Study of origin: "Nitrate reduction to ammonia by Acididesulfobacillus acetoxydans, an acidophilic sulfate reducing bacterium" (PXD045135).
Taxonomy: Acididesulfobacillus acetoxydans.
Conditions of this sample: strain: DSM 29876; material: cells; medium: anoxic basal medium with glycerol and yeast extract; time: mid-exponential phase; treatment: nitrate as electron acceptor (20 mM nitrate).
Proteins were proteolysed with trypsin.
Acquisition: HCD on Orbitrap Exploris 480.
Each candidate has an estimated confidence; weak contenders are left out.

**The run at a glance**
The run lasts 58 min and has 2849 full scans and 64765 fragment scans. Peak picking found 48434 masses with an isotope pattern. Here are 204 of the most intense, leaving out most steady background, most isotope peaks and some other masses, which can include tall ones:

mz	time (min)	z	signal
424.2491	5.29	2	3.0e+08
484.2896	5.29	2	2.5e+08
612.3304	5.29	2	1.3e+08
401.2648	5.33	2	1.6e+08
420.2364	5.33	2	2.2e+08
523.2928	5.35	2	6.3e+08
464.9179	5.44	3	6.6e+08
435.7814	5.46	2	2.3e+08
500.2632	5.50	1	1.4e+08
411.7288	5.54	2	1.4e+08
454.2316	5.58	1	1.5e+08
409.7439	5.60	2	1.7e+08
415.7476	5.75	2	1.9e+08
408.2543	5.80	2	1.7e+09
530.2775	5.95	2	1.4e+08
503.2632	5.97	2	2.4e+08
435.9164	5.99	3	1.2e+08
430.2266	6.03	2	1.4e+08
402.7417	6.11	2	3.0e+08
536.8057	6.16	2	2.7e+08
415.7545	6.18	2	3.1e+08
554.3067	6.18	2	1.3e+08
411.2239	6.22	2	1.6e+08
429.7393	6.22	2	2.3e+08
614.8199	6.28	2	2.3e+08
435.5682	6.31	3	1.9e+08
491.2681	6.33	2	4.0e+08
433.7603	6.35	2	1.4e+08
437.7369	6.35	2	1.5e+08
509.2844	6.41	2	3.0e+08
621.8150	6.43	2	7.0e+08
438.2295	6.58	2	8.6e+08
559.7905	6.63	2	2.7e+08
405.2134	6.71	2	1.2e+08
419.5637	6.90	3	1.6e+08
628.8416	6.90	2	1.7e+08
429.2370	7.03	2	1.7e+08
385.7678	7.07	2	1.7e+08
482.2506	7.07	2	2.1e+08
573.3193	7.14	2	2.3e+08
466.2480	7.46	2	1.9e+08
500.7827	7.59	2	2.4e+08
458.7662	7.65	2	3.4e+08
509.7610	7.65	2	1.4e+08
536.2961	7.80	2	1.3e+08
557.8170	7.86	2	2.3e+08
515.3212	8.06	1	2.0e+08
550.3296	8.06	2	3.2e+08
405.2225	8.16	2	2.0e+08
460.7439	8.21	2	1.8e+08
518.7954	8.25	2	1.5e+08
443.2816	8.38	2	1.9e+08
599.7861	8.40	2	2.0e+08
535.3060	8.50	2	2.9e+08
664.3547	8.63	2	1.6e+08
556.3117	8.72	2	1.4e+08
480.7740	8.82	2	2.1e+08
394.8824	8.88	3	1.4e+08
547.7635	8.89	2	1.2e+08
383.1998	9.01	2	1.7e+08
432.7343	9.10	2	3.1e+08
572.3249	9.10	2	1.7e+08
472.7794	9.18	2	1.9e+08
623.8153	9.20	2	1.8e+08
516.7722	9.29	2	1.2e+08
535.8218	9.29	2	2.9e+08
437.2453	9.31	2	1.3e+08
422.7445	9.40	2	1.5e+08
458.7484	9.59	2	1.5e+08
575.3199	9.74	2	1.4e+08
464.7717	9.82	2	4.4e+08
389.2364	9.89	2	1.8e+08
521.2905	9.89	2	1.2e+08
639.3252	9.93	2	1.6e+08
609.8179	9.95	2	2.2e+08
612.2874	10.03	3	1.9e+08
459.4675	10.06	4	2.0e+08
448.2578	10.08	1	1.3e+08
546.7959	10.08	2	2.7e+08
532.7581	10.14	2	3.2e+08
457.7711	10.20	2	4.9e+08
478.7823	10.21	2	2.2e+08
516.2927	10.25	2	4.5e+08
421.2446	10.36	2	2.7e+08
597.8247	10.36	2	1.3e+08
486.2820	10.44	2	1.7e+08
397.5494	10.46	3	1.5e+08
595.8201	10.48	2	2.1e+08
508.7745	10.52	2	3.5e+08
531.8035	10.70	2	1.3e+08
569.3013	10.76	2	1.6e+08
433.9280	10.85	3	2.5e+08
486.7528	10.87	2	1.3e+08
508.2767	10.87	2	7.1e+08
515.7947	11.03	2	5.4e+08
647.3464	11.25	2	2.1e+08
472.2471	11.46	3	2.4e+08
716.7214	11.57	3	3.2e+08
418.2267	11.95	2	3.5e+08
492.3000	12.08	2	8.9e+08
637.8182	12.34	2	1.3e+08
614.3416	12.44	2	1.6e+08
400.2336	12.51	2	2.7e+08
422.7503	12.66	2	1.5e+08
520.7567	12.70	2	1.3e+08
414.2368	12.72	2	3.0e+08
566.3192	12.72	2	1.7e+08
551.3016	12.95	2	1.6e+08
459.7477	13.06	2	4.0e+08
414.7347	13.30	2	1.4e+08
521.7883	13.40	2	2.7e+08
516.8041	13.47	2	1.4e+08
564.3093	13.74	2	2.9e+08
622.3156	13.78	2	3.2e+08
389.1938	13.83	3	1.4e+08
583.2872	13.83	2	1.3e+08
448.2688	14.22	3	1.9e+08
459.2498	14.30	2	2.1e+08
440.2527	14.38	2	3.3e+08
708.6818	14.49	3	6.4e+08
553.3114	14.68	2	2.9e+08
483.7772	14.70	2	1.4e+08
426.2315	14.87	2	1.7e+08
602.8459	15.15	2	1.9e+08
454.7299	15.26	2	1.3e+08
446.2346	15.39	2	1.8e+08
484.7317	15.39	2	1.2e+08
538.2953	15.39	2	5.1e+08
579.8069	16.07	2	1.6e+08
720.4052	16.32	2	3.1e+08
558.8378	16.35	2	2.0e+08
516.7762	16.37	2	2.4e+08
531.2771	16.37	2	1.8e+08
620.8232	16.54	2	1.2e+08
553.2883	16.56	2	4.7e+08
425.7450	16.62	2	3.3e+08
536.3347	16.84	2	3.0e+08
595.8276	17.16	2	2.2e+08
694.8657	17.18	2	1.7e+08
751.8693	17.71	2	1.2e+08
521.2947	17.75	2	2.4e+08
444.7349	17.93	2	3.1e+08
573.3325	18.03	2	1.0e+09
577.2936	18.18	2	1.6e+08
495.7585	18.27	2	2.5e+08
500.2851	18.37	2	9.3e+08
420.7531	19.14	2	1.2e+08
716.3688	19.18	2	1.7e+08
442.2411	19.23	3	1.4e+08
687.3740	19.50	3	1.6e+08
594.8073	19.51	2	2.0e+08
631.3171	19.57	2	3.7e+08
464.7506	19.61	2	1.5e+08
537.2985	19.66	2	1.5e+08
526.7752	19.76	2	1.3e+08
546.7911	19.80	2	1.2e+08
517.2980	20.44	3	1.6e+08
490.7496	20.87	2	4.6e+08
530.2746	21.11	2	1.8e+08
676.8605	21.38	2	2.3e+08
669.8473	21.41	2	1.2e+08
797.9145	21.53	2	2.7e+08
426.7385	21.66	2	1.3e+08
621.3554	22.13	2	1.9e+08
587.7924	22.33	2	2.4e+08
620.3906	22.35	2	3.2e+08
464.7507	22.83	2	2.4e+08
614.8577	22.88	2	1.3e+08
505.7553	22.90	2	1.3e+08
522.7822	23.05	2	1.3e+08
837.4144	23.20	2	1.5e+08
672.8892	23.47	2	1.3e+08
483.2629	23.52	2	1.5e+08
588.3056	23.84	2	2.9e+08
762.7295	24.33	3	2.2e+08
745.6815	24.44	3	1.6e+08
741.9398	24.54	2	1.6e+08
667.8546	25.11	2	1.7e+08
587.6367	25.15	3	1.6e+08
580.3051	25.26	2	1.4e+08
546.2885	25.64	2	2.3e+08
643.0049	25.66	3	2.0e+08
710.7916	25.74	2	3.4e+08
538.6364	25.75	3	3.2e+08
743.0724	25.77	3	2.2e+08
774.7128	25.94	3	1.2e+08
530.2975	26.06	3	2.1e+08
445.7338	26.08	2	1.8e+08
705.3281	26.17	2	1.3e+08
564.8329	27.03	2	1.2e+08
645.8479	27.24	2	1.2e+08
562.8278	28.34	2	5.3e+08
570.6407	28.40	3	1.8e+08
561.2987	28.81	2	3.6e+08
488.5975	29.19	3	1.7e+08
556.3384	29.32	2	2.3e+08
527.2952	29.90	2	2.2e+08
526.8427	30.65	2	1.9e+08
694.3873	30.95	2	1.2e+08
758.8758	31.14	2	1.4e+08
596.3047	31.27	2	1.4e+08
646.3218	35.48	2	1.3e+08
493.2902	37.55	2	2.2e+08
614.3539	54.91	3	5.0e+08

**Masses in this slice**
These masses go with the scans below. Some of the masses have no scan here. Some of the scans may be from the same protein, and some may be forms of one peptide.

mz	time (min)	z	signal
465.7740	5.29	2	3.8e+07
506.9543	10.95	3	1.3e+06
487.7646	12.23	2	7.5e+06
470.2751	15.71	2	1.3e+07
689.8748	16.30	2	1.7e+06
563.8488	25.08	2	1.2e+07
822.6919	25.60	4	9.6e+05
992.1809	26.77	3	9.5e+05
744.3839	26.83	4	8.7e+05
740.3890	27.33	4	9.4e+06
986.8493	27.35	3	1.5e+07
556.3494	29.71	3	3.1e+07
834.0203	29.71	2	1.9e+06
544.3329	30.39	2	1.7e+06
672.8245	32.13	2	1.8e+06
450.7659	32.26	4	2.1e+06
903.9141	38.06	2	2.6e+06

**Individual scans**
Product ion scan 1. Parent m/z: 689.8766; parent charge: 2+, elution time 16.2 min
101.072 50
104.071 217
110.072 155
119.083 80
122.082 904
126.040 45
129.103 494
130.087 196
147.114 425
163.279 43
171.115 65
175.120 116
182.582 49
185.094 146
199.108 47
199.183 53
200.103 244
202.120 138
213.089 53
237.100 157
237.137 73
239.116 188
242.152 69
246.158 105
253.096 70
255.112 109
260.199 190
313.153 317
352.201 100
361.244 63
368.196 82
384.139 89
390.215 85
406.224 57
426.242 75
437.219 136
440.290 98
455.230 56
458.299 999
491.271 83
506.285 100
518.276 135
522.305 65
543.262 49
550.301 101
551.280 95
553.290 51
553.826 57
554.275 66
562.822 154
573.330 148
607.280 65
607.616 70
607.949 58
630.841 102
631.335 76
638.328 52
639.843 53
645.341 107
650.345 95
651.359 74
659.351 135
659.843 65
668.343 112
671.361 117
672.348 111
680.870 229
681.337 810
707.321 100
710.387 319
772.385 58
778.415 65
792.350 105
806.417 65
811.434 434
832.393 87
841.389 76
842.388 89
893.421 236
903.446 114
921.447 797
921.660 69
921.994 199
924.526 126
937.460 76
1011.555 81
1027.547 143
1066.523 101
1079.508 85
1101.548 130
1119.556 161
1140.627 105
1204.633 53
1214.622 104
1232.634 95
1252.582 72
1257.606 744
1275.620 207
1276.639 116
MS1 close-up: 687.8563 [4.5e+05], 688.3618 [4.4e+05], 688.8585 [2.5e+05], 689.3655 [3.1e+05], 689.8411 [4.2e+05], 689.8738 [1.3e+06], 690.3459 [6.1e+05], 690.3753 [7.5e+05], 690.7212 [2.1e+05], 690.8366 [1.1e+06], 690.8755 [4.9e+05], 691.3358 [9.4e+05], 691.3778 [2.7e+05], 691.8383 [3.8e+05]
Leading candidate: TH(ox)LSLTHDPTLK
ID confidence: fair
Protein: Formate--tetrahydrofolate ligase (fhs, A0A8S0VVP6), if the peptide is right
Assignments: 458.299: y4 | 921.447: b8 | 129.103: y1-H2O | 811.434: y7 | 147.114: y1 | 710.387: y6 | 680.870: precursor-H2O(2+) | 130.087: y1-NH3 | 260.199: y2 | 239.116: internal TH | 1119.556: b10 | 237.100: b2-H2O | 110.072: H immonium | 562.822: y10(2+) | 573.330: y5 | 185.094: internal DP-CO | 437.219: b4-H2O | 1101.548: b10-H2O | 924.526: y8 | 903.446: b8-H2O | 255.112: b2 | 1214.622: b11-H2O | 630.841: y11-NH3(2+) | 550.301: b5-H2O | 352.201: internal LTH | 506.285: y9(2+) | 440.290: y4-H2O | 1232.634: b11 | 551.280: b10-H2O(2+) | 368.196: b3 | 1011.555: y9 | 651.359: b6-H2O | 253.096: internal HD | 806.417: b7 | 171.115: internal PT-CO | 361.244: y3 | 406.224: y7(2+) | 553.826: y10-H2O(2+) | 455.230: b4 | 213.089: internal DP | 199.108: internal PT

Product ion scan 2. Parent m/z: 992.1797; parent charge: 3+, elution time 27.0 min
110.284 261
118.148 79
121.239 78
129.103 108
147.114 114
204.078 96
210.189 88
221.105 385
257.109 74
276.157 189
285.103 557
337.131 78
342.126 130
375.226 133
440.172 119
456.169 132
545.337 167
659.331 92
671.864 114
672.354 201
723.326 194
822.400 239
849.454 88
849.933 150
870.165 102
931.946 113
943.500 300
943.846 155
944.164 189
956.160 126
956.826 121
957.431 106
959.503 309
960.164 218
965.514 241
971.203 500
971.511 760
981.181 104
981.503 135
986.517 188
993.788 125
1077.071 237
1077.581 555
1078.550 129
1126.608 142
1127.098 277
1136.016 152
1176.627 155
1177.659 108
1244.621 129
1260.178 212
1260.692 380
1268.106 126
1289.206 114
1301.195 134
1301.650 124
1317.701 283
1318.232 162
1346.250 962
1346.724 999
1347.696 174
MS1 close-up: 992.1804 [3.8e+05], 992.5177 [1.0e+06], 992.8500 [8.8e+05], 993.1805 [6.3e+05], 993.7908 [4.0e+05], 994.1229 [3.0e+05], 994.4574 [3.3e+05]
Leading candidate: M(ox)HGGGPAVVPGRPIPEEYVNENLGLVEK
ID confidence: good
Protein: Formate--tetrahydrofolate ligase (fhs, A0A8S0VVP6)
Assignments: 285.103: b2 | 1077.581: y19(2+) iso1 | 221.105: b2-CH4SO | 822.400: b9 | 1077.071: y19(2+) | 1260.178: y23(2+) | 723.326: b8 | 276.157: y2 | 986.517: precursor-NH3(3+) | 545.337: y5 | 1126.608: y20(2+) | 375.226: y3 | 456.169: b5 | 342.126: b3 | 671.864: b14(2+) | 147.114: y1 | 129.103: y1-H2O | 659.331: b8-CH4SO | 257.109: a2

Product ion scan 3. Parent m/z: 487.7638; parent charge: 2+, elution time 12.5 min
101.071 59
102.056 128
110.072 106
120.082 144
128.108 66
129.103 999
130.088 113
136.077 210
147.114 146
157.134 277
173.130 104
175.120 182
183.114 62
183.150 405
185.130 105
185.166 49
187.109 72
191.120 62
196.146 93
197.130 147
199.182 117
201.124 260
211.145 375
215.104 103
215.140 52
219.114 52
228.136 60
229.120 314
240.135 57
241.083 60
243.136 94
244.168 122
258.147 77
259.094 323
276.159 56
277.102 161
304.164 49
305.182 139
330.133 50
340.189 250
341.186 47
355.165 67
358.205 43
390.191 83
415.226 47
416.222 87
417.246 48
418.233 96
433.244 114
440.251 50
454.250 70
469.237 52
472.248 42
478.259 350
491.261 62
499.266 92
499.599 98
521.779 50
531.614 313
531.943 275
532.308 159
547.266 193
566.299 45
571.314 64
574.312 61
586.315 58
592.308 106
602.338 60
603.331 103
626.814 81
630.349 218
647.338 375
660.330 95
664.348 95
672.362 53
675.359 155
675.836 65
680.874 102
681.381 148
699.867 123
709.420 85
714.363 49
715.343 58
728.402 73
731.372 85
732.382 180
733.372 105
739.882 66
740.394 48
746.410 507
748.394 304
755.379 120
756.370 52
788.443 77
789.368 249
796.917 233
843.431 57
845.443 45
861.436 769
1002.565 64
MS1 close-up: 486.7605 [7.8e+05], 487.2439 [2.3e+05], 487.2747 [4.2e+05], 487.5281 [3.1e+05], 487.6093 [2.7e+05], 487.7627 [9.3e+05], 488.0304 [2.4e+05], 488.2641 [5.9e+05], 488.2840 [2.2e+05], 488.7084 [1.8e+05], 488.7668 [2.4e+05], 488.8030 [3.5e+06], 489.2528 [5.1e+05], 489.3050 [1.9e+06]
Leading candidate: IDVDVQTGK
ID confidence: firm
Protein: Formate--tetrahydrofolate ligase (fhs, A0A8S0VVP6)
Assignments: 129.103: y1-H2O | 861.436: y8 | 746.410: y7 | 647.338: y6 | 229.120: b2 | 201.124: a2 | 532.308: y5 | 147.114: y1 | 305.182: y3 | 433.244: y4 | 130.088: y1-NH3 | 416.222: y4-NH3 | 258.147: y5-NH3(2+) | 728.402: y7-H2O | 187.109: y2-NH3 | 101.071: Q immonium | 843.431: y8-H2O | 330.133: internal DVD | 415.226: y4-H2O

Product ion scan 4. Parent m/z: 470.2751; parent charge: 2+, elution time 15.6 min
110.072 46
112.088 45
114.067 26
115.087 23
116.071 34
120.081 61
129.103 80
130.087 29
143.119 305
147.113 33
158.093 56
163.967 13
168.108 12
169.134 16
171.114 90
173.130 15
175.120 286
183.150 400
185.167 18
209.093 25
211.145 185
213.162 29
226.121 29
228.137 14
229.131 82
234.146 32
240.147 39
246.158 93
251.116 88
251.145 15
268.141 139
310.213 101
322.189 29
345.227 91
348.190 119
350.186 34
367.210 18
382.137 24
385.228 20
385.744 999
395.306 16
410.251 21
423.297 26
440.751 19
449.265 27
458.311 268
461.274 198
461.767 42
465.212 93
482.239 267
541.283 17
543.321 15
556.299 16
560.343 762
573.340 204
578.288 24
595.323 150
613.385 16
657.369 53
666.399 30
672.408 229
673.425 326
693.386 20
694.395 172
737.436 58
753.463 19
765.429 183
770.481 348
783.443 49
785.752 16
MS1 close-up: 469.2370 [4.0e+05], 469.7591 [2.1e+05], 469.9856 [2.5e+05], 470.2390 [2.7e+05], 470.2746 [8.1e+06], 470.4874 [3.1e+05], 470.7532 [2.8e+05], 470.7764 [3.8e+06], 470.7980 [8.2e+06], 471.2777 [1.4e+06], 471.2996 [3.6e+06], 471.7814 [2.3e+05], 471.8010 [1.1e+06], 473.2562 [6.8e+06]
Leading candidate: (pyro)-QRVDLVAR
ID confidence: firm
Protein: Formate--tetrahydrofolate ligase (fhs, A0A8S0VVP6)
Assignments: 175.120: y1 | 458.311: y4 | 482.239: b4 | 672.408: y6 | 573.340: y5 | 461.274: precursor-H2O(2+) | 765.429: b7 | 694.395: b6 | 595.323: b5 | 268.141: b2 | 246.158: y2 | 465.212: b4-NH3 | 345.227: y3 | 251.116: b2-NH3 | 229.131: y2-NH3 | 737.436: a7 | 158.093: y1-NH3 | 112.088: R-NH3 immonium | 240.147: a2 | 350.186: b3-NH3 | 666.399: a6 | 367.210: b3
Probably mixed in: AVPIVINSK, charge 2, m/z 470.80; its peaks: 147.113: y1 | 171.114: b2 | 234.146: y2 | 348.190: y3 | 560.343: y5 | 673.425: y6 | 770.481: y7

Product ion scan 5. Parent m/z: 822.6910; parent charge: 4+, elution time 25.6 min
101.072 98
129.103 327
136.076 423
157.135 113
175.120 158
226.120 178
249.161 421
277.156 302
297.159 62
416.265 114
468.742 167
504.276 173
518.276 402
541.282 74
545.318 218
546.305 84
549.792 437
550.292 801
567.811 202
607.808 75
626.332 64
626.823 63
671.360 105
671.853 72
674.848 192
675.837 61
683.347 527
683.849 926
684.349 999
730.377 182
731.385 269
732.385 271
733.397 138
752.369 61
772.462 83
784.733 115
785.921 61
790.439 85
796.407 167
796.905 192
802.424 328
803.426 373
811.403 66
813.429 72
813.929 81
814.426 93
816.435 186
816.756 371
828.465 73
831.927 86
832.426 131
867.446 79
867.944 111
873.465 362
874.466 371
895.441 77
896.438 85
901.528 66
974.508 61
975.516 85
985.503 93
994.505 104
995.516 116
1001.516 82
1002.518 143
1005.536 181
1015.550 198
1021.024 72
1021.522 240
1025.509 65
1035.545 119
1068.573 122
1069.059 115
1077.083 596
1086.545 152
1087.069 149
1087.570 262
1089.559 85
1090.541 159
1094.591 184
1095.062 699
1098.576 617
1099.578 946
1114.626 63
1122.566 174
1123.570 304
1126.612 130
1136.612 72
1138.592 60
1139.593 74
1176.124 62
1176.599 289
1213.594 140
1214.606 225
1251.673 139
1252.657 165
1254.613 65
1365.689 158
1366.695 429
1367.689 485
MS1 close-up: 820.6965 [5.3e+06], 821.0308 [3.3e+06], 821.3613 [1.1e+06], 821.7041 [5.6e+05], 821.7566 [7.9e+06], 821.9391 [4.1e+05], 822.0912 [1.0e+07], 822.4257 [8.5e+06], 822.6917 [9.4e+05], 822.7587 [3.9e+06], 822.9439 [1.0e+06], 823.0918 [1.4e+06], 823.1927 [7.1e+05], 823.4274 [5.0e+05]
Leading candidate: ALKM(ox)HGGGPAVVPGRPIPEEYVNENLGLVEK selected as M+1
ID confidence: fair
Not ruled out: ALKMH(ox)GGGPAVVPGRPIPEEYVNENLGLVEK selected as M+1 - speculative
Protein: Formate--tetrahydrofolate ligase (fhs, A0A8S0VVP6)
Assignments for the first candidate: 1077.083: y19(2+) | 136.076: Y immonium | 518.276: b11(2+) | 873.465: y15(2+) | 129.103: y1-H2O | 1087.570: b21(2+) iso1 | 567.811: b12(2+) | 1015.550: y9 | 1005.536: b20(2+) | 468.742: b10(2+) | 1087.069: b21(2+) | 1251.673: y23-NH3(2+) | 1126.612: y20(2+) | 1068.573: y19-NH3(2+) | 1035.545: b11 | 157.135: a2 | 772.462: y7 | 1136.612: b22(2+) | 1114.626: y10 | 1176.124: y21(2+)

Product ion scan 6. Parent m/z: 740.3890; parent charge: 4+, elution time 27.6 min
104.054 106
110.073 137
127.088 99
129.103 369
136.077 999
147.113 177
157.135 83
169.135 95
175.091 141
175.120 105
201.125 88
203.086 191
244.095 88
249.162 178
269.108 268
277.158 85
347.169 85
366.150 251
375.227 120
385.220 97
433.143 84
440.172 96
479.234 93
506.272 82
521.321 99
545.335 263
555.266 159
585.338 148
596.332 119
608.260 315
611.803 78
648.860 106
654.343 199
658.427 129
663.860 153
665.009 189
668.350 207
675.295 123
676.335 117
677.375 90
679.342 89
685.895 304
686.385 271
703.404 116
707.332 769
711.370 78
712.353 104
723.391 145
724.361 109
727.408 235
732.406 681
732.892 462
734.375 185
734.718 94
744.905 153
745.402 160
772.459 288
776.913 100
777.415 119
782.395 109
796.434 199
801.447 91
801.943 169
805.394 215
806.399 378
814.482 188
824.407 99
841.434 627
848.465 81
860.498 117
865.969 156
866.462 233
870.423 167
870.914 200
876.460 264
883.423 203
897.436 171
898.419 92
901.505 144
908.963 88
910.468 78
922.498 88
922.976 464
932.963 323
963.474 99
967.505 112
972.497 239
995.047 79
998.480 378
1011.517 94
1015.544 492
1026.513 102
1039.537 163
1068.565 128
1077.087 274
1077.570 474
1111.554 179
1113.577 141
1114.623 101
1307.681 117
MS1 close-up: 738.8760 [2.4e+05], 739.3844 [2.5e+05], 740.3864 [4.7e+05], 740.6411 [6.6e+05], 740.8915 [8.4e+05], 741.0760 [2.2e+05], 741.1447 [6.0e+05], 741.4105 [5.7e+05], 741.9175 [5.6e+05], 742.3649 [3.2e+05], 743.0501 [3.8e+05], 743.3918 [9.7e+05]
Relative to scan 2, this peptide measures about 15.99 Da lighter. Recurring here: that scan's y1, y3 and y5. Moved by the same mass, divided by the ion's charge: that scan's b2 to 269.108, b5 to 440.172, b8 to 707.332, b9 to 806.399, b14(2+) to 663.860.
Leading candidate: MHGGGPAVVPGRPIPEEYVNENLGLVEK
ID confidence: firm
Protein: Formate--tetrahydrofolate ligase (fhs, A0A8S0VVP6)
Assignments: 136.077: Y immonium | 707.332: b8 | 841.434: b17(2+) | 1015.544: y9 | 922.976: b18(2+) | 806.399: b9 | 129.103: y1-H2O | 608.260: b7 | 772.459: y7 | 269.108: b2 | 545.335: y5 | 972.497: b19(2+) | 805.394: b23(3+) | 147.113: y1 | 663.860: b14(2+) | 901.505: y8 | 110.073: H immonium | 1068.565: y19-NH3(2+) | 375.227: y3 | 777.415: b16(2+) iso1 | 104.054: M immonium | 1114.623: y10 | 776.913: b16(2+) | 963.474: b19-H2O(2+) | 521.321: internal PGRPI | 824.407: b24(3+) | 440.172: b5 | 679.342: a8
Probably mixed in: AMYIMGEDPVLTDADANHVR, charge 3, m/z 740.02; its peaks: 175.120: y1 | 203.086: b2 | 366.150: b3 | 479.234: b4 | 596.332: y5 | 782.395: y7 | 1111.554: y10 | 1307.681: y12

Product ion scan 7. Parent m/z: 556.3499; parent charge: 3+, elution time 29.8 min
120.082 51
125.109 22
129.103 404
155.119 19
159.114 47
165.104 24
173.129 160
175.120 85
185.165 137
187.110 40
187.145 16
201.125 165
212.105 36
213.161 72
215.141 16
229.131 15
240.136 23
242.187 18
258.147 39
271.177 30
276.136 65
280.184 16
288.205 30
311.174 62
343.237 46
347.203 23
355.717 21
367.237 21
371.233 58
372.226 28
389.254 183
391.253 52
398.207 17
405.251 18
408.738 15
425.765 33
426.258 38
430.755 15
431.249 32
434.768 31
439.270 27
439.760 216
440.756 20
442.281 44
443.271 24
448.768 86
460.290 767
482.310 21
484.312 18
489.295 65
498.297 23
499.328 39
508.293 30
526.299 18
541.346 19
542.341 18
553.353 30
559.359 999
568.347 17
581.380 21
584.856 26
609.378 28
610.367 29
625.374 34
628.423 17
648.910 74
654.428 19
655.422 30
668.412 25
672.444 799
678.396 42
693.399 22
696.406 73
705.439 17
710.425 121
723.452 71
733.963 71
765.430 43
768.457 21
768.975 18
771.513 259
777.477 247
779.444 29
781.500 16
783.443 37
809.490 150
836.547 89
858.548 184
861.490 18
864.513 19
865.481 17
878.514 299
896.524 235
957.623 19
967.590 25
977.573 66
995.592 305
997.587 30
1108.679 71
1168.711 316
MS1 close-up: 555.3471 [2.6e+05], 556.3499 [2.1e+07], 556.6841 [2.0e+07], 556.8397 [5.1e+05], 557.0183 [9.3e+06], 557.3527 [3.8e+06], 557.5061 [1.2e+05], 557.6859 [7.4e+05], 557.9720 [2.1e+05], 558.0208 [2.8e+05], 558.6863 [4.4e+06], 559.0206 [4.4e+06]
Leading candidate: LSGLKPNVSVLVATIR
ID confidence: firm
Protein: Formate--tetrahydrofolate ligase (fhs, A0A8S0VVP6)
Assignments: 559.359: y5 | 672.444: y6 | 460.290: y4 | 1168.711: y11 | 995.592: b10 | 878.514: b9-H2O | 771.513: y7 | 777.477: y15(2+) | 896.524: b9 | 439.760: b9-H2O(2+) | 858.548: y8 | 389.254: y3 | 201.125: b2 | 173.129: a2 | 809.490: b8 | 185.165: internal VL-CO | 710.425: b7 | 448.768: b9(2+) | 175.120: y1 | 648.910: y12(2+) | 213.161: internal VL | 733.963: y14(2+) | 1108.679: b11 | 977.573: b10-H2O | 489.295: b10-H2O(2+) | 311.174: internal PNV | 371.233: b4 | 159.114: internal VS-CO | 343.237: a4 | 442.281: y4-H2O | 187.110: internal VS | 499.328: b5 | 258.147: b3 | 212.105: internal PN | 288.205: y2 | 271.177: y2-NH3 | 655.422: y6-NH3 | 372.226: y3-NH3 | 439.270: internal KPNV | 584.856: y11(2+) | 443.271: y4-NH3 | 498.297: b10(2+) | 240.136: b3-H2O | 347.203: b7-NH3(2+) | 693.399: b7-NH3 | 355.717: b7(2+) | 957.623: y9 | 541.346: y5-H2O | 654.428: y6-H2O | 242.187: internal LK | 405.251: b8(2+) | 768.975: y15-NH3(2+) | 542.341: y5-NH3 | 398.207: internal PNVS | 705.439: y13(2+) | 215.141: internal TI | 187.145: internal TI-CO | 280.184: y5(2+) | 781.500: a8

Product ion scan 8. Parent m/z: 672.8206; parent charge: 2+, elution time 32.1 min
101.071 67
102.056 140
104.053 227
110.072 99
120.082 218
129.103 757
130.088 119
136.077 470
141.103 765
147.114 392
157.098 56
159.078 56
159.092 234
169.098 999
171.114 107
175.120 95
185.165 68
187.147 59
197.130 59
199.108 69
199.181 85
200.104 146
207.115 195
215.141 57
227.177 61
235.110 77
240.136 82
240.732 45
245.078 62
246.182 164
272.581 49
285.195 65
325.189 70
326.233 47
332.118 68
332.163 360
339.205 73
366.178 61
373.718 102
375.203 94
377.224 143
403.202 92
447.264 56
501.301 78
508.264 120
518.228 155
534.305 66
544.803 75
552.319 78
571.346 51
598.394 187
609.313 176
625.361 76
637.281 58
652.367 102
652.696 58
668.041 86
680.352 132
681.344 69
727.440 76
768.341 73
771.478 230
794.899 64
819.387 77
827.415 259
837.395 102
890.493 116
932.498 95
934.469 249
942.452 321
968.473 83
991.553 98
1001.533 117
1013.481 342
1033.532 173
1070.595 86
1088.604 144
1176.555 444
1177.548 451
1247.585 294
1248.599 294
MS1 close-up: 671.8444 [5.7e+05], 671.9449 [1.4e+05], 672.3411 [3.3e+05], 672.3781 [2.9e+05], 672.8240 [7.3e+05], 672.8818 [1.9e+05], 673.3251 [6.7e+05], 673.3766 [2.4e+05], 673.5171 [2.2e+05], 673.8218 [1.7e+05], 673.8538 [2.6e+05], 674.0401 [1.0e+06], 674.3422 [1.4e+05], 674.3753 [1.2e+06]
Leading candidate: PAYADFATMMVK
ID confidence: firm
Protein: Formate--tetrahydrofolate ligase (fhs, A0A8S0VVP6)
Assignments: 169.098: b2 | 141.103: a2 | 129.103: y1-H2O | 136.077: Y immonium | 1177.548: y10 iso1 | 1176.555: y10 | 147.114: y1 | 332.163: b3 | 1013.481: y9 | 942.452: y8 | 1247.585: y11 | 1248.599: y11 iso1 | 827.415: y7 | 104.053: M immonium | 120.082: F immonium | 207.115: internal AY-CO | 609.313: y5 | 246.182: y2 | 518.228: b5 | 377.224: y3 | 680.352: y6 | 508.264: y4 | 130.088: y1-NH3 | 375.203: a4 | 403.202: b4 | 235.110: internal AY

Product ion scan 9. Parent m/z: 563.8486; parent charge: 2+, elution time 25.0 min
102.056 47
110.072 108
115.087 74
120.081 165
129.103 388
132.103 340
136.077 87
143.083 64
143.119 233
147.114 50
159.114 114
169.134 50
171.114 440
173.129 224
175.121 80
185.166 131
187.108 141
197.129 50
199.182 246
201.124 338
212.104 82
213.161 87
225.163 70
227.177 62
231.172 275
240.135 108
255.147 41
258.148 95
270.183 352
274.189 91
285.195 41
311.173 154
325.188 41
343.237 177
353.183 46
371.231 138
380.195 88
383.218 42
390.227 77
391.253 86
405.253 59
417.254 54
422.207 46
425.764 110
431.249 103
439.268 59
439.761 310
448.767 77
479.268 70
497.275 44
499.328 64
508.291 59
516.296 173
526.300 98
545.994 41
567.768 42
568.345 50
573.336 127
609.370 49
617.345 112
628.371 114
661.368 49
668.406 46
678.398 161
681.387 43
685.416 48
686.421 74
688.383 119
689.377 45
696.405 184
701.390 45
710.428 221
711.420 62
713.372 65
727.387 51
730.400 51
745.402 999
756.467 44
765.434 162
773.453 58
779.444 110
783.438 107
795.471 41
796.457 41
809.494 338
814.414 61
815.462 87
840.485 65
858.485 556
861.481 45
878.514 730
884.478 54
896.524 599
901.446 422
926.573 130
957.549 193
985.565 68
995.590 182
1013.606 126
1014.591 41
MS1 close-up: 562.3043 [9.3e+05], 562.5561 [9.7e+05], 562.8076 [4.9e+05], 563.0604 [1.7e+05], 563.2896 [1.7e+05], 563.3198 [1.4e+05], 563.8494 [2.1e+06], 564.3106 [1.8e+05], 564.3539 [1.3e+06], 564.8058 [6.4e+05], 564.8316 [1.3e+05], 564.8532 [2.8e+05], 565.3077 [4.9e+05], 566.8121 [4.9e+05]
Against scan 7, this peptide measures about 540.35 Da lighter. Shared peaks include that scan's b4, b5, b7, b8, b8(2+), b9, b9(2+) and b10. Moved by the same mass: that scan's y6 to 132.103 (y1 here), y7 to 231.172 (y2 here), y11 to 628.371 (y6 here).
Leading candidate: LSGLKPNVSVL
ID confidence: firm
Protein: Formate--tetrahydrofolate ligase (fhs, A0A8S0VVP6)
Assignments: 878.514: b9-H2O | 896.524: b9 | 132.103: y1 | 809.494: b8 | 201.124: b2 | 439.761: b9-H2O(2+) | 231.172: y2 | 173.129: a2 | 710.428: b7 | 995.590: b10 | 343.237: a4 | 311.173: internal PNV | 371.231: b4 | 926.573: y9 | 1013.606: y10 | 628.371: y6 | 240.135: b3-H2O | 258.148: b3 | 213.161: y2-H2O | 448.767: b9(2+) | 499.328: b5 | 439.268: internal KPNV | 405.253: b8(2+) | 497.275: internal PNVSV | 756.467: y7

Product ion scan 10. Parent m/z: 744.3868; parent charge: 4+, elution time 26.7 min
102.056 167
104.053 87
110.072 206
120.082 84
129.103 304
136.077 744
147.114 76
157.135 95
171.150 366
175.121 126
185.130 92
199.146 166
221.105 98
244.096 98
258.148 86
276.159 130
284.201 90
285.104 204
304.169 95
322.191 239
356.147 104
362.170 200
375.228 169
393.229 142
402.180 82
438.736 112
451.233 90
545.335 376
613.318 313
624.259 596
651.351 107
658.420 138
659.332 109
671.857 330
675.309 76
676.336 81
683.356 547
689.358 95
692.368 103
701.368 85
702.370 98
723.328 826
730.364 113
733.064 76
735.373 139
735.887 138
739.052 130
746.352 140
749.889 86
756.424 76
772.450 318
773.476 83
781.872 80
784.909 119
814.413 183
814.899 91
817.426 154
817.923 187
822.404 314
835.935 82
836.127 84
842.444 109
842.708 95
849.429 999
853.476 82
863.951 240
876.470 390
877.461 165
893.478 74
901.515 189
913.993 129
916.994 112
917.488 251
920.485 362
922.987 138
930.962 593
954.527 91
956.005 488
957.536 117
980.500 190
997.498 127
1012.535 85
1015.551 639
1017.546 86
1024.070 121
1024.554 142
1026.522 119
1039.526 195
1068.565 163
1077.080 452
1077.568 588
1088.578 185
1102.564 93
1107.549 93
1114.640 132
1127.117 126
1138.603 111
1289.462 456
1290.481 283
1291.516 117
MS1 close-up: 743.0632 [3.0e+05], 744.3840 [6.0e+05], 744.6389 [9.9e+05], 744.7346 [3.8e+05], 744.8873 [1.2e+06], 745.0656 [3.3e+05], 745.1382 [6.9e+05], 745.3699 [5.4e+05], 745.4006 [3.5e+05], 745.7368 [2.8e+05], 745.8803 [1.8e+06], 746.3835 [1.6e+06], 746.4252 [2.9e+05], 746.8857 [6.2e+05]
Same neutral mass as scan 2, in a different charge state and at about the same time. The peaks in common include scan 2's b8, b9, b14(2+), y1, y2, y3, y5 and y19(2+).
Leading candidate: M(ox)HGGGPAVVPGRPIPEEYVNENLGLVEK
ID confidence: firm
Protein: Formate--tetrahydrofolate ligase (fhs, A0A8S0VVP6)
Assignments: 849.429: b17(2+) | 723.328: b8 | 136.077: Y immonium | 1015.551: y9 | 624.259: b7 | 930.962: b18(2+) | 1077.080: y19(2+) | 545.335: y5 | 171.150: internal VV-CO | 671.857: b14(2+) | 772.450: y7 | 822.404: b9 | 129.103: y1-H2O | 110.072: H immonium | 285.104: b2 | 362.170: b8(2+) | 980.500: b19(2+) | 901.515: y8 | 375.228: y3 | 102.056: E immonium | 199.146: internal VV | 1068.565: y19-NH3(2+) | 658.420: y6 | 1114.640: y10 | 276.159: y2 | 784.909: b16(2+) | 659.332: b8-CH4SO | 356.147: internal PEE | 244.096: internal NE | 221.105: b2-CH4SO | 451.233: b10-H2O(2+) | 284.201: internal LGL | 104.053: M immonium | 258.148: y2-H2O | 147.114: y1

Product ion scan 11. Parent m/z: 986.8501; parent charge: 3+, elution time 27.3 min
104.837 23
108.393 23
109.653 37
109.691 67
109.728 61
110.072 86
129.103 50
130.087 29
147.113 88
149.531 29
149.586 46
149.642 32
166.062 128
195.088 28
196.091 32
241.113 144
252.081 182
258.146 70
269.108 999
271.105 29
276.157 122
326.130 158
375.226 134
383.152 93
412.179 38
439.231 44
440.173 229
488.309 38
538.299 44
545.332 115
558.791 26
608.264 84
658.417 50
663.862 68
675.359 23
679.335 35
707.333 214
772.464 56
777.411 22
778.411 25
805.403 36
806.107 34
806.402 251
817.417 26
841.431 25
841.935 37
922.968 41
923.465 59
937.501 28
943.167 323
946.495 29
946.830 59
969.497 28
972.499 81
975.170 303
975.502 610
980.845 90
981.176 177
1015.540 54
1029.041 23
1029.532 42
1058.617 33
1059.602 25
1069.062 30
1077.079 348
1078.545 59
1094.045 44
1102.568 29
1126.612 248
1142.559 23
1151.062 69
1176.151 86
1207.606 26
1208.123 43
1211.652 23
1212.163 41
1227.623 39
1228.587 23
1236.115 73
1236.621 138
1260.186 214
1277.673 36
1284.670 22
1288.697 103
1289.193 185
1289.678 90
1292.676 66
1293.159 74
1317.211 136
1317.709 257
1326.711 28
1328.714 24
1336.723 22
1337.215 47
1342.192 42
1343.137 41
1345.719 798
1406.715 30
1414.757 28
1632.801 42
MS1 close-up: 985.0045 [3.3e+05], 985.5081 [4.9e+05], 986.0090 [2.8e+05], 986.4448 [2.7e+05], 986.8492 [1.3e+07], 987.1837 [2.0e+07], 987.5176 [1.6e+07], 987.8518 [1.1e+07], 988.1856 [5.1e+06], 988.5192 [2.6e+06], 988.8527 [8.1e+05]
The same neutral mass as scan 6, in a different charge state and at about the same time. The peaks in common include scan 6's b17(2+), b18(2+), b19(2+), y1, y3, y5, y7 and y9.
Leading candidate: MHGGGPAVVPGRPIPEEYVNENLGLVEK
ID confidence: firm
Protein: Formate--tetrahydrofolate ligase (fhs, A0A8S0VVP6)
Assignments: 269.108: b2 | 1345.719: y26(2+) | 1077.079: y19(2+) | 943.167: y27(3+) | 1317.709: y25(2+) iso1 | 806.402: b9 | 1126.612: y20(2+) | 440.173: b5 | 707.333: b8 | 1260.186: y23(2+) | 1289.193: y24(2+) iso1 | 981.176: precursor-NH3(3+) | 326.130: b3 | 241.113: a2 | 1236.621: b24(2+) iso1 | 1317.211: y25(2+) | 375.226: y3 | 276.157: y2 | 545.332: y5 | 1288.697: y24(2+) | 383.152: b4 | 980.845: precursor-H2O(3+) | 147.113: y1 | 1176.151: y21(2+) | 110.072: H immonium | 608.264: b7 | 972.499: b19(2+) | 1236.115: b24(2+) | 258.146: y2-H2O | 1151.062: b22(2+) | 663.862: b14(2+) | 923.465: b18(2+) iso1 | 772.464: y7 | 1015.540: y9 | 658.417: y6 | 129.103: y1-H2O | 1337.215: y26-NH3(2+) | 1094.045: b21(2+) | 1342.192: b26(2+) | 922.968: b18(2+) | 1212.163: y22(2+) iso1 | 412.179: a5 | 488.309: y4 | 841.935: b17(2+) iso1 | 1277.673: y11 | 679.335: a8 | 1406.715: y12 | 130.087: y1-NH3 | 1326.711: b14 | 195.088: internal HG | 1207.606: b23(2+) | 558.791: b12(2+) | 841.431: b17(2+) | 778.411: a9 | 1142.559: b22-NH3(2+) | 1211.652: y22(2+) | 1336.723: y26-H2O(2+)

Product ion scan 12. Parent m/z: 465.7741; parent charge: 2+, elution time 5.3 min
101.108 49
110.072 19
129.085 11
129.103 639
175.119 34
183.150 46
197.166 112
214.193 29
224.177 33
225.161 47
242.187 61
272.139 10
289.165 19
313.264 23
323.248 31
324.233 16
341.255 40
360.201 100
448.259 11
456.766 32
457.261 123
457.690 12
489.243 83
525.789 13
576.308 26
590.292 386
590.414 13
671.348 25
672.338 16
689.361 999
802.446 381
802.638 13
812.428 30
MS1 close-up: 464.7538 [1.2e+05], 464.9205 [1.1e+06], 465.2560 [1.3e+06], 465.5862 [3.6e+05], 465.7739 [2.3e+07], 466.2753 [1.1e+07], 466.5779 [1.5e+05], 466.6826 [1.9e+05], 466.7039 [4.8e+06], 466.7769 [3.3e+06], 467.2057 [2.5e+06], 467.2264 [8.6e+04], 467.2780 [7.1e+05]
Leading candidate: KIVTEAGGR
ID confidence: firm
Protein: Formate--tetrahydrofolate ligase (fhs, A0A8S0VVP6)
Assignments: 689.361: y7 | 590.292: y6 | 802.446: y8 | 457.261: precursor-NH3(2+) | 360.201: y4 | 489.243: y5 | 242.187: b2 | 101.108: a1 | 225.161: b2-NH3 | 341.255: b3 | 175.119: y1 | 224.177: b2-H2O | 456.766: precursor-H2O(2+) | 323.248: b3-H2O | 214.193: a2 | 671.348: y7-H2O | 313.264: a3 | 289.165: y3 | 672.338: y7-NH3 | 324.233: b3-NH3 | 272.139: y3-NH3

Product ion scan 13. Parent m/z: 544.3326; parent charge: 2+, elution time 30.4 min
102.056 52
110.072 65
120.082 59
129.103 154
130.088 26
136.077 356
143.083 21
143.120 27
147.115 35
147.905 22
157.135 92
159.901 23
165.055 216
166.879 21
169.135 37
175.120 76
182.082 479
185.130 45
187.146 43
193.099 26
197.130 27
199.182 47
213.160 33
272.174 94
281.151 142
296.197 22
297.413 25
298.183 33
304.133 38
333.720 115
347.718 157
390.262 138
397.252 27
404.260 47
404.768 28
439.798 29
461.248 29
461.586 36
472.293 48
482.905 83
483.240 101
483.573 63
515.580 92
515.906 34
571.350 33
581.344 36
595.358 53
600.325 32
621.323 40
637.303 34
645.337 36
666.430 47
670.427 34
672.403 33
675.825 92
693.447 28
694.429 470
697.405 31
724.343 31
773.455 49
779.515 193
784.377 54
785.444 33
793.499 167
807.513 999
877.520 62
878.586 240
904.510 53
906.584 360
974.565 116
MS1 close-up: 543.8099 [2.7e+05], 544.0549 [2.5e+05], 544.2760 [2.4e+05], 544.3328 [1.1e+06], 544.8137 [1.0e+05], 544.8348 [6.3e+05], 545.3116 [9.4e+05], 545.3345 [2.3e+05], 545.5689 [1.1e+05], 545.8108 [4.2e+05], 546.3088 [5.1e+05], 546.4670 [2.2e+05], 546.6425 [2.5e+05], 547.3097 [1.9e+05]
Leading candidate: LPIRDVLVY
ID confidence: firm
Protein: Formate--tetrahydrofolate ligase (fhs, A0A8S0VVP6)
Assignments: 807.513: b7 | 182.082: y1 | 694.429: b6 | 906.584: b8 | 136.077: Y immonium | 878.586: a8 | 779.515: a7 | 347.718: b6(2+) | 281.151: y2 | 974.565: y8 | 877.520: y7 | 595.358: b5 | 666.430: a6 | 404.260: b7(2+) | 581.344: internal PIRDV | 213.160: internal VL | 298.183: b5(2+)

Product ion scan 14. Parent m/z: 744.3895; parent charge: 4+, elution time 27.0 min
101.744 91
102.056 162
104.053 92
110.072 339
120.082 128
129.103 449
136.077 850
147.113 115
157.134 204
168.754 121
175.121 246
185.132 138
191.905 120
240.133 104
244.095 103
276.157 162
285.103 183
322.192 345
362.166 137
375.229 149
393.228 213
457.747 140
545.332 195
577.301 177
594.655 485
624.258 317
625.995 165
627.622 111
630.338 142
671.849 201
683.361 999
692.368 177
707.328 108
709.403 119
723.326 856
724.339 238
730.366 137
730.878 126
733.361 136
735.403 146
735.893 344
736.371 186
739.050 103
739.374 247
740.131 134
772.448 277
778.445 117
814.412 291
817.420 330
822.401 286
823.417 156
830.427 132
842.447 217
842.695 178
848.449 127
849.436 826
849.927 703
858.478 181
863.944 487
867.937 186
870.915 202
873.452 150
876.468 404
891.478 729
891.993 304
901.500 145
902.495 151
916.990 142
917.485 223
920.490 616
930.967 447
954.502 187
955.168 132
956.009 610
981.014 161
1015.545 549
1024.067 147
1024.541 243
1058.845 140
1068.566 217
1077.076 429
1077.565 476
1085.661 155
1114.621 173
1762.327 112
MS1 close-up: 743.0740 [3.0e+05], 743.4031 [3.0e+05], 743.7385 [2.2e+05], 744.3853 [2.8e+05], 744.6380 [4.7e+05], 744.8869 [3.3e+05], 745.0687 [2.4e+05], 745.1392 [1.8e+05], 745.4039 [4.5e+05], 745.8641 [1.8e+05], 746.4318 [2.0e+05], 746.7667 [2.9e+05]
The same precursor as scan 10 and at about the same time. The peaks in common include scan 10's y2, y3, y5, y7, y8, y9, y10 and y19(2+).
Leading candidate: M(ox)HGGGPAVVPGRPIPEEYVNENLGLVEK
ID confidence: firm
Protein: Formate--tetrahydrofolate ligase (fhs, A0A8S0VVP6)
Assignments: 723.326: b8 | 136.077: Y immonium | 849.436: b17(2+) | 1015.545: y9 | 129.103: y1-H2O | 930.967: b18(2+) | 1077.076: y19(2+) | 110.072: H immonium | 624.258: b7 | 822.401: b9 | 772.448: y7 | 1068.566: y19-NH3(2+) | 671.849: b14(2+) | 545.332: y5 | 285.103: b2 | 1114.621: y10 | 276.157: y2 | 102.056: E immonium | 873.452: y15(2+) | 375.229: y3 | 901.500: y8 | 630.338: y11-H2O(2+) | 362.166: b8(2+) | 740.131: precursor-NH3(4+) | 147.113: y1 | 104.053: M immonium

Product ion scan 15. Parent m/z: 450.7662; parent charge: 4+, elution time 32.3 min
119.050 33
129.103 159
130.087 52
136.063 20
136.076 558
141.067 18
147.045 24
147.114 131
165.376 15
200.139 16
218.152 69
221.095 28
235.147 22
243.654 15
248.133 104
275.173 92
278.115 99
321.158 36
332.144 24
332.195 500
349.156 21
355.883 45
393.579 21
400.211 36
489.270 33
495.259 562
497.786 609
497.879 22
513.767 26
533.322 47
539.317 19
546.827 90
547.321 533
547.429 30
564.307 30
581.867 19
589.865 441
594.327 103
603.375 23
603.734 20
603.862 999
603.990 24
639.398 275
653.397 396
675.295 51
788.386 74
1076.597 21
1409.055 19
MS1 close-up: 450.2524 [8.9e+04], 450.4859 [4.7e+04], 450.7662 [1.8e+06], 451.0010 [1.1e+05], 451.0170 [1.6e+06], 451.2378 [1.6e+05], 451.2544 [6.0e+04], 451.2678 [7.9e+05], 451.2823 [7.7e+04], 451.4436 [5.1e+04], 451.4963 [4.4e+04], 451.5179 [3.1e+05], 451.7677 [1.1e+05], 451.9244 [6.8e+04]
Leading candidate: GWRLPIRDVLVYGGAK
ID confidence: firm
Protein: Formate--tetrahydrofolate ligase (fhs, A0A8S0VVP6)
Assignments: 603.862: b10(2+) | 497.786: b8(2+) | 495.259: y5 | 136.076: Y immonium | 547.321: b9(2+) | 332.195: y4 | 653.397: b11(2+) | 129.103: y1-H2O | 147.114: y1 | 248.133: y5(2+) | 594.327: y6 | 278.115: internal YGG | 275.173: y3 | 218.152: y2 | 130.087: y1-NH3 | 400.211: b3 | 489.270: b8-NH3(2+) | 221.095: internal YG | 1076.597: b9-NH3 | 349.156: internal YGGA | 200.139: y2-H2O

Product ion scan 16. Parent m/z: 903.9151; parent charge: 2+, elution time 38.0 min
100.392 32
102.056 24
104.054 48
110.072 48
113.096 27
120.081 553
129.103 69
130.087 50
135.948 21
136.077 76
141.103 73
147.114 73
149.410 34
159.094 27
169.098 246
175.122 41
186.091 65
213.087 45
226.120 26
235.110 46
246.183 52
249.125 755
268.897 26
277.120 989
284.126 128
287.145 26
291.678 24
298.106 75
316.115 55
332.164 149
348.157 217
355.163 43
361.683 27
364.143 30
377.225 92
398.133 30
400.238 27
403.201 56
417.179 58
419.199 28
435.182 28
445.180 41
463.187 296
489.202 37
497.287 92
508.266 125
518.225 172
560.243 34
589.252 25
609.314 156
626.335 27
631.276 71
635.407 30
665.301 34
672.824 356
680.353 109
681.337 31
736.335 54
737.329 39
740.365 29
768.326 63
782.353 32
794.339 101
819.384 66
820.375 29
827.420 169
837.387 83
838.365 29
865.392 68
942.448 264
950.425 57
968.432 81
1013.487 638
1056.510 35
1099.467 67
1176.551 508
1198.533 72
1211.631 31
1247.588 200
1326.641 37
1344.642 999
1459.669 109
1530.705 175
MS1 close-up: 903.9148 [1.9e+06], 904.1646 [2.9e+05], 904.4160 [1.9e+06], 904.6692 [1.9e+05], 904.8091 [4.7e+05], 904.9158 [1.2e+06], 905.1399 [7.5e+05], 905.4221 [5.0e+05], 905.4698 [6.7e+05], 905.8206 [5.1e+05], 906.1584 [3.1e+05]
Compared with scan 8, this peptide measures about 462.19 Da heavier. Shared peaks include that scan's y4, y5, y6, y7, y8, y9, y10 and y11. Moved by the same mass: that scan's b2 to 631.276 (b6 here), b3 to 794.339 (b7 here).
Leading candidate: FEADPAYADFATMMVK
ID confidence: firm
Protein: Formate--tetrahydrofolate ligase (fhs, A0A8S0VVP6)
Assignments: 1344.642: y12 | 277.120: b2 | 249.125: a2 | 1013.487: y9 | 120.081: F immonium | 1176.551: y10 | 672.824: y12(2+) | 463.187: b4 | 942.448: y8 | 169.098: internal PA | 348.157: b3 | 1247.588: y11 | 1530.705: y14 | 518.225: internal PAYAD | 827.420: y7 | 609.314: y5 | 332.164: internal PAY | 284.126: internal ADP | 508.266: y4 | 1459.669: y13 | 680.353: y6 | 794.339: b7 | 377.225: y3 | 136.077: Y immonium | 298.106: internal EAD-H2O | 147.114: y1 | 141.103: internal PA-CO | 631.276: b6 | 129.103: y1-H2O | 403.201: internal PAYA | 316.115: internal EAD | 246.183: y2 | 130.087: y1-NH3 | 104.054: M immonium | 235.110: internal AY | 213.087: internal DP | 355.163: internal ADPA | 1326.641: y12-H2O | 665.301: internal PAYADF | 560.243: b5 | 102.056: E immonium

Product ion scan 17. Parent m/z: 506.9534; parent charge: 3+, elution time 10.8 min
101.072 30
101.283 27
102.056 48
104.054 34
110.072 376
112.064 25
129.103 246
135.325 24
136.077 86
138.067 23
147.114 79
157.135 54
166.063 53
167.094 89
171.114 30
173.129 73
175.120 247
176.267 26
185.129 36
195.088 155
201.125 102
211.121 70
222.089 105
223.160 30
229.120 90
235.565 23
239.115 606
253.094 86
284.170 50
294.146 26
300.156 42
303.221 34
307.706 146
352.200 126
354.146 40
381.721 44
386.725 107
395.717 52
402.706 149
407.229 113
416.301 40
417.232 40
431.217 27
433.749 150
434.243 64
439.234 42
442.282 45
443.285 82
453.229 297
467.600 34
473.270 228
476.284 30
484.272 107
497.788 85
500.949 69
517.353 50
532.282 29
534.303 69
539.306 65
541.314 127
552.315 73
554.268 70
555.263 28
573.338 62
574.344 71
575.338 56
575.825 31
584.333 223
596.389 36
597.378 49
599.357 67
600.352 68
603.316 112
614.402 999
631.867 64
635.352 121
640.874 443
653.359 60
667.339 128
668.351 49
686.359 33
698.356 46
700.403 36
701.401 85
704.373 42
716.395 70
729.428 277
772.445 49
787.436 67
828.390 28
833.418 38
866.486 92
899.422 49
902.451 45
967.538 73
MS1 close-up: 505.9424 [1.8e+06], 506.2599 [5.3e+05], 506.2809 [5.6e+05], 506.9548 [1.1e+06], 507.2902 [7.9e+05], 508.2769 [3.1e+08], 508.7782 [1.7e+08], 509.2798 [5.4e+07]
Leading candidate: THLSLTHDPTLKGV
ID confidence: firm
Protein: Formate--tetrahydrofolate ligase (fhs, A0A8S0VVP6)
Assignments: 614.402: y6 | 239.115: b2 | 640.874: y12(2+) | 110.072: H immonium | 453.229: b8(2+) | 729.428: y7 | 473.270: y13(3+) | 584.333: y11(2+) | 433.749: y8(2+) | 307.706: y6(2+) | 352.200: b3 | 635.352: b6-H2O | 484.272: y9(2+) | 866.486: y8 | 967.538: y9 | 552.315: b5 | 211.121: a2 | 500.949: precursor-H2O(3+) | 534.303: b5-H2O | 631.867: y12-H2O(2+) | 653.359: b6 | 395.717: b7(2+) | 439.234: b4 | 354.146: internal THD | 596.389: y6-H2O | 700.403: y13-H2O(2+) | 575.825: y11-NH3(2+)

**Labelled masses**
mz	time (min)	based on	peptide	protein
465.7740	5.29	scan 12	KIVTEAGGR	fhs
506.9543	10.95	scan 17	THLSLTHDPTLKGV	fhs
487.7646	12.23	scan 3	IDVDVQTGK	fhs
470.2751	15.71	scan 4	(pyro)-QRVDLVAR	fhs
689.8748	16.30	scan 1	TH(ox)LSLTHDPTLK (uncertain)	fhs, if the peptide is right
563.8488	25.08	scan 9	LSGLKPNVSVL	fhs
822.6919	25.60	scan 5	ALKM(ox)HGGGPAVVPGRPIPEEYVNENLGLVEK selected as M+1 (site uncertain)	fhs
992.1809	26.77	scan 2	M(ox)HGGGPAVVPGRPIPEEYVNENLGLVEK	fhs
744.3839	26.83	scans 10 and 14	M(ox)HGGGPAVVPGRPIPEEYVNENLGLVEK	fhs
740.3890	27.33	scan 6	MHGGGPAVVPGRPIPEEYVNENLGLVEK	fhs
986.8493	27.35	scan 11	MHGGGPAVVPGRPIPEEYVNENLGLVEK	fhs
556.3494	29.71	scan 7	LSGLKPNVSVLVATIR	fhs
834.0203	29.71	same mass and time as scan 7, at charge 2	LSGLKPNVSVLVATIR	fhs
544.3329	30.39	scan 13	LPIRDVLVY	fhs
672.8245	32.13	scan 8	PAYADFATMMVK	fhs
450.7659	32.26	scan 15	GWRLPIRDVLVYGGAK	fhs
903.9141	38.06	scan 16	FEADPAYADFATMMVK	fhs

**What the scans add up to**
- Scans 2, 3, 4, 5, 6, 7, 8, 9, 10, 11, 12, 13, 14, 15, 16 and 17: 12 peptides of Formate--tetrahydrofolate ligase (fhs, A0A8S0VVP6). These scans cover residues 338-384, 423-431, 474-481, 502-531, 534-549 and 573-581 of its 586 residues. Scan 1 may belong here too.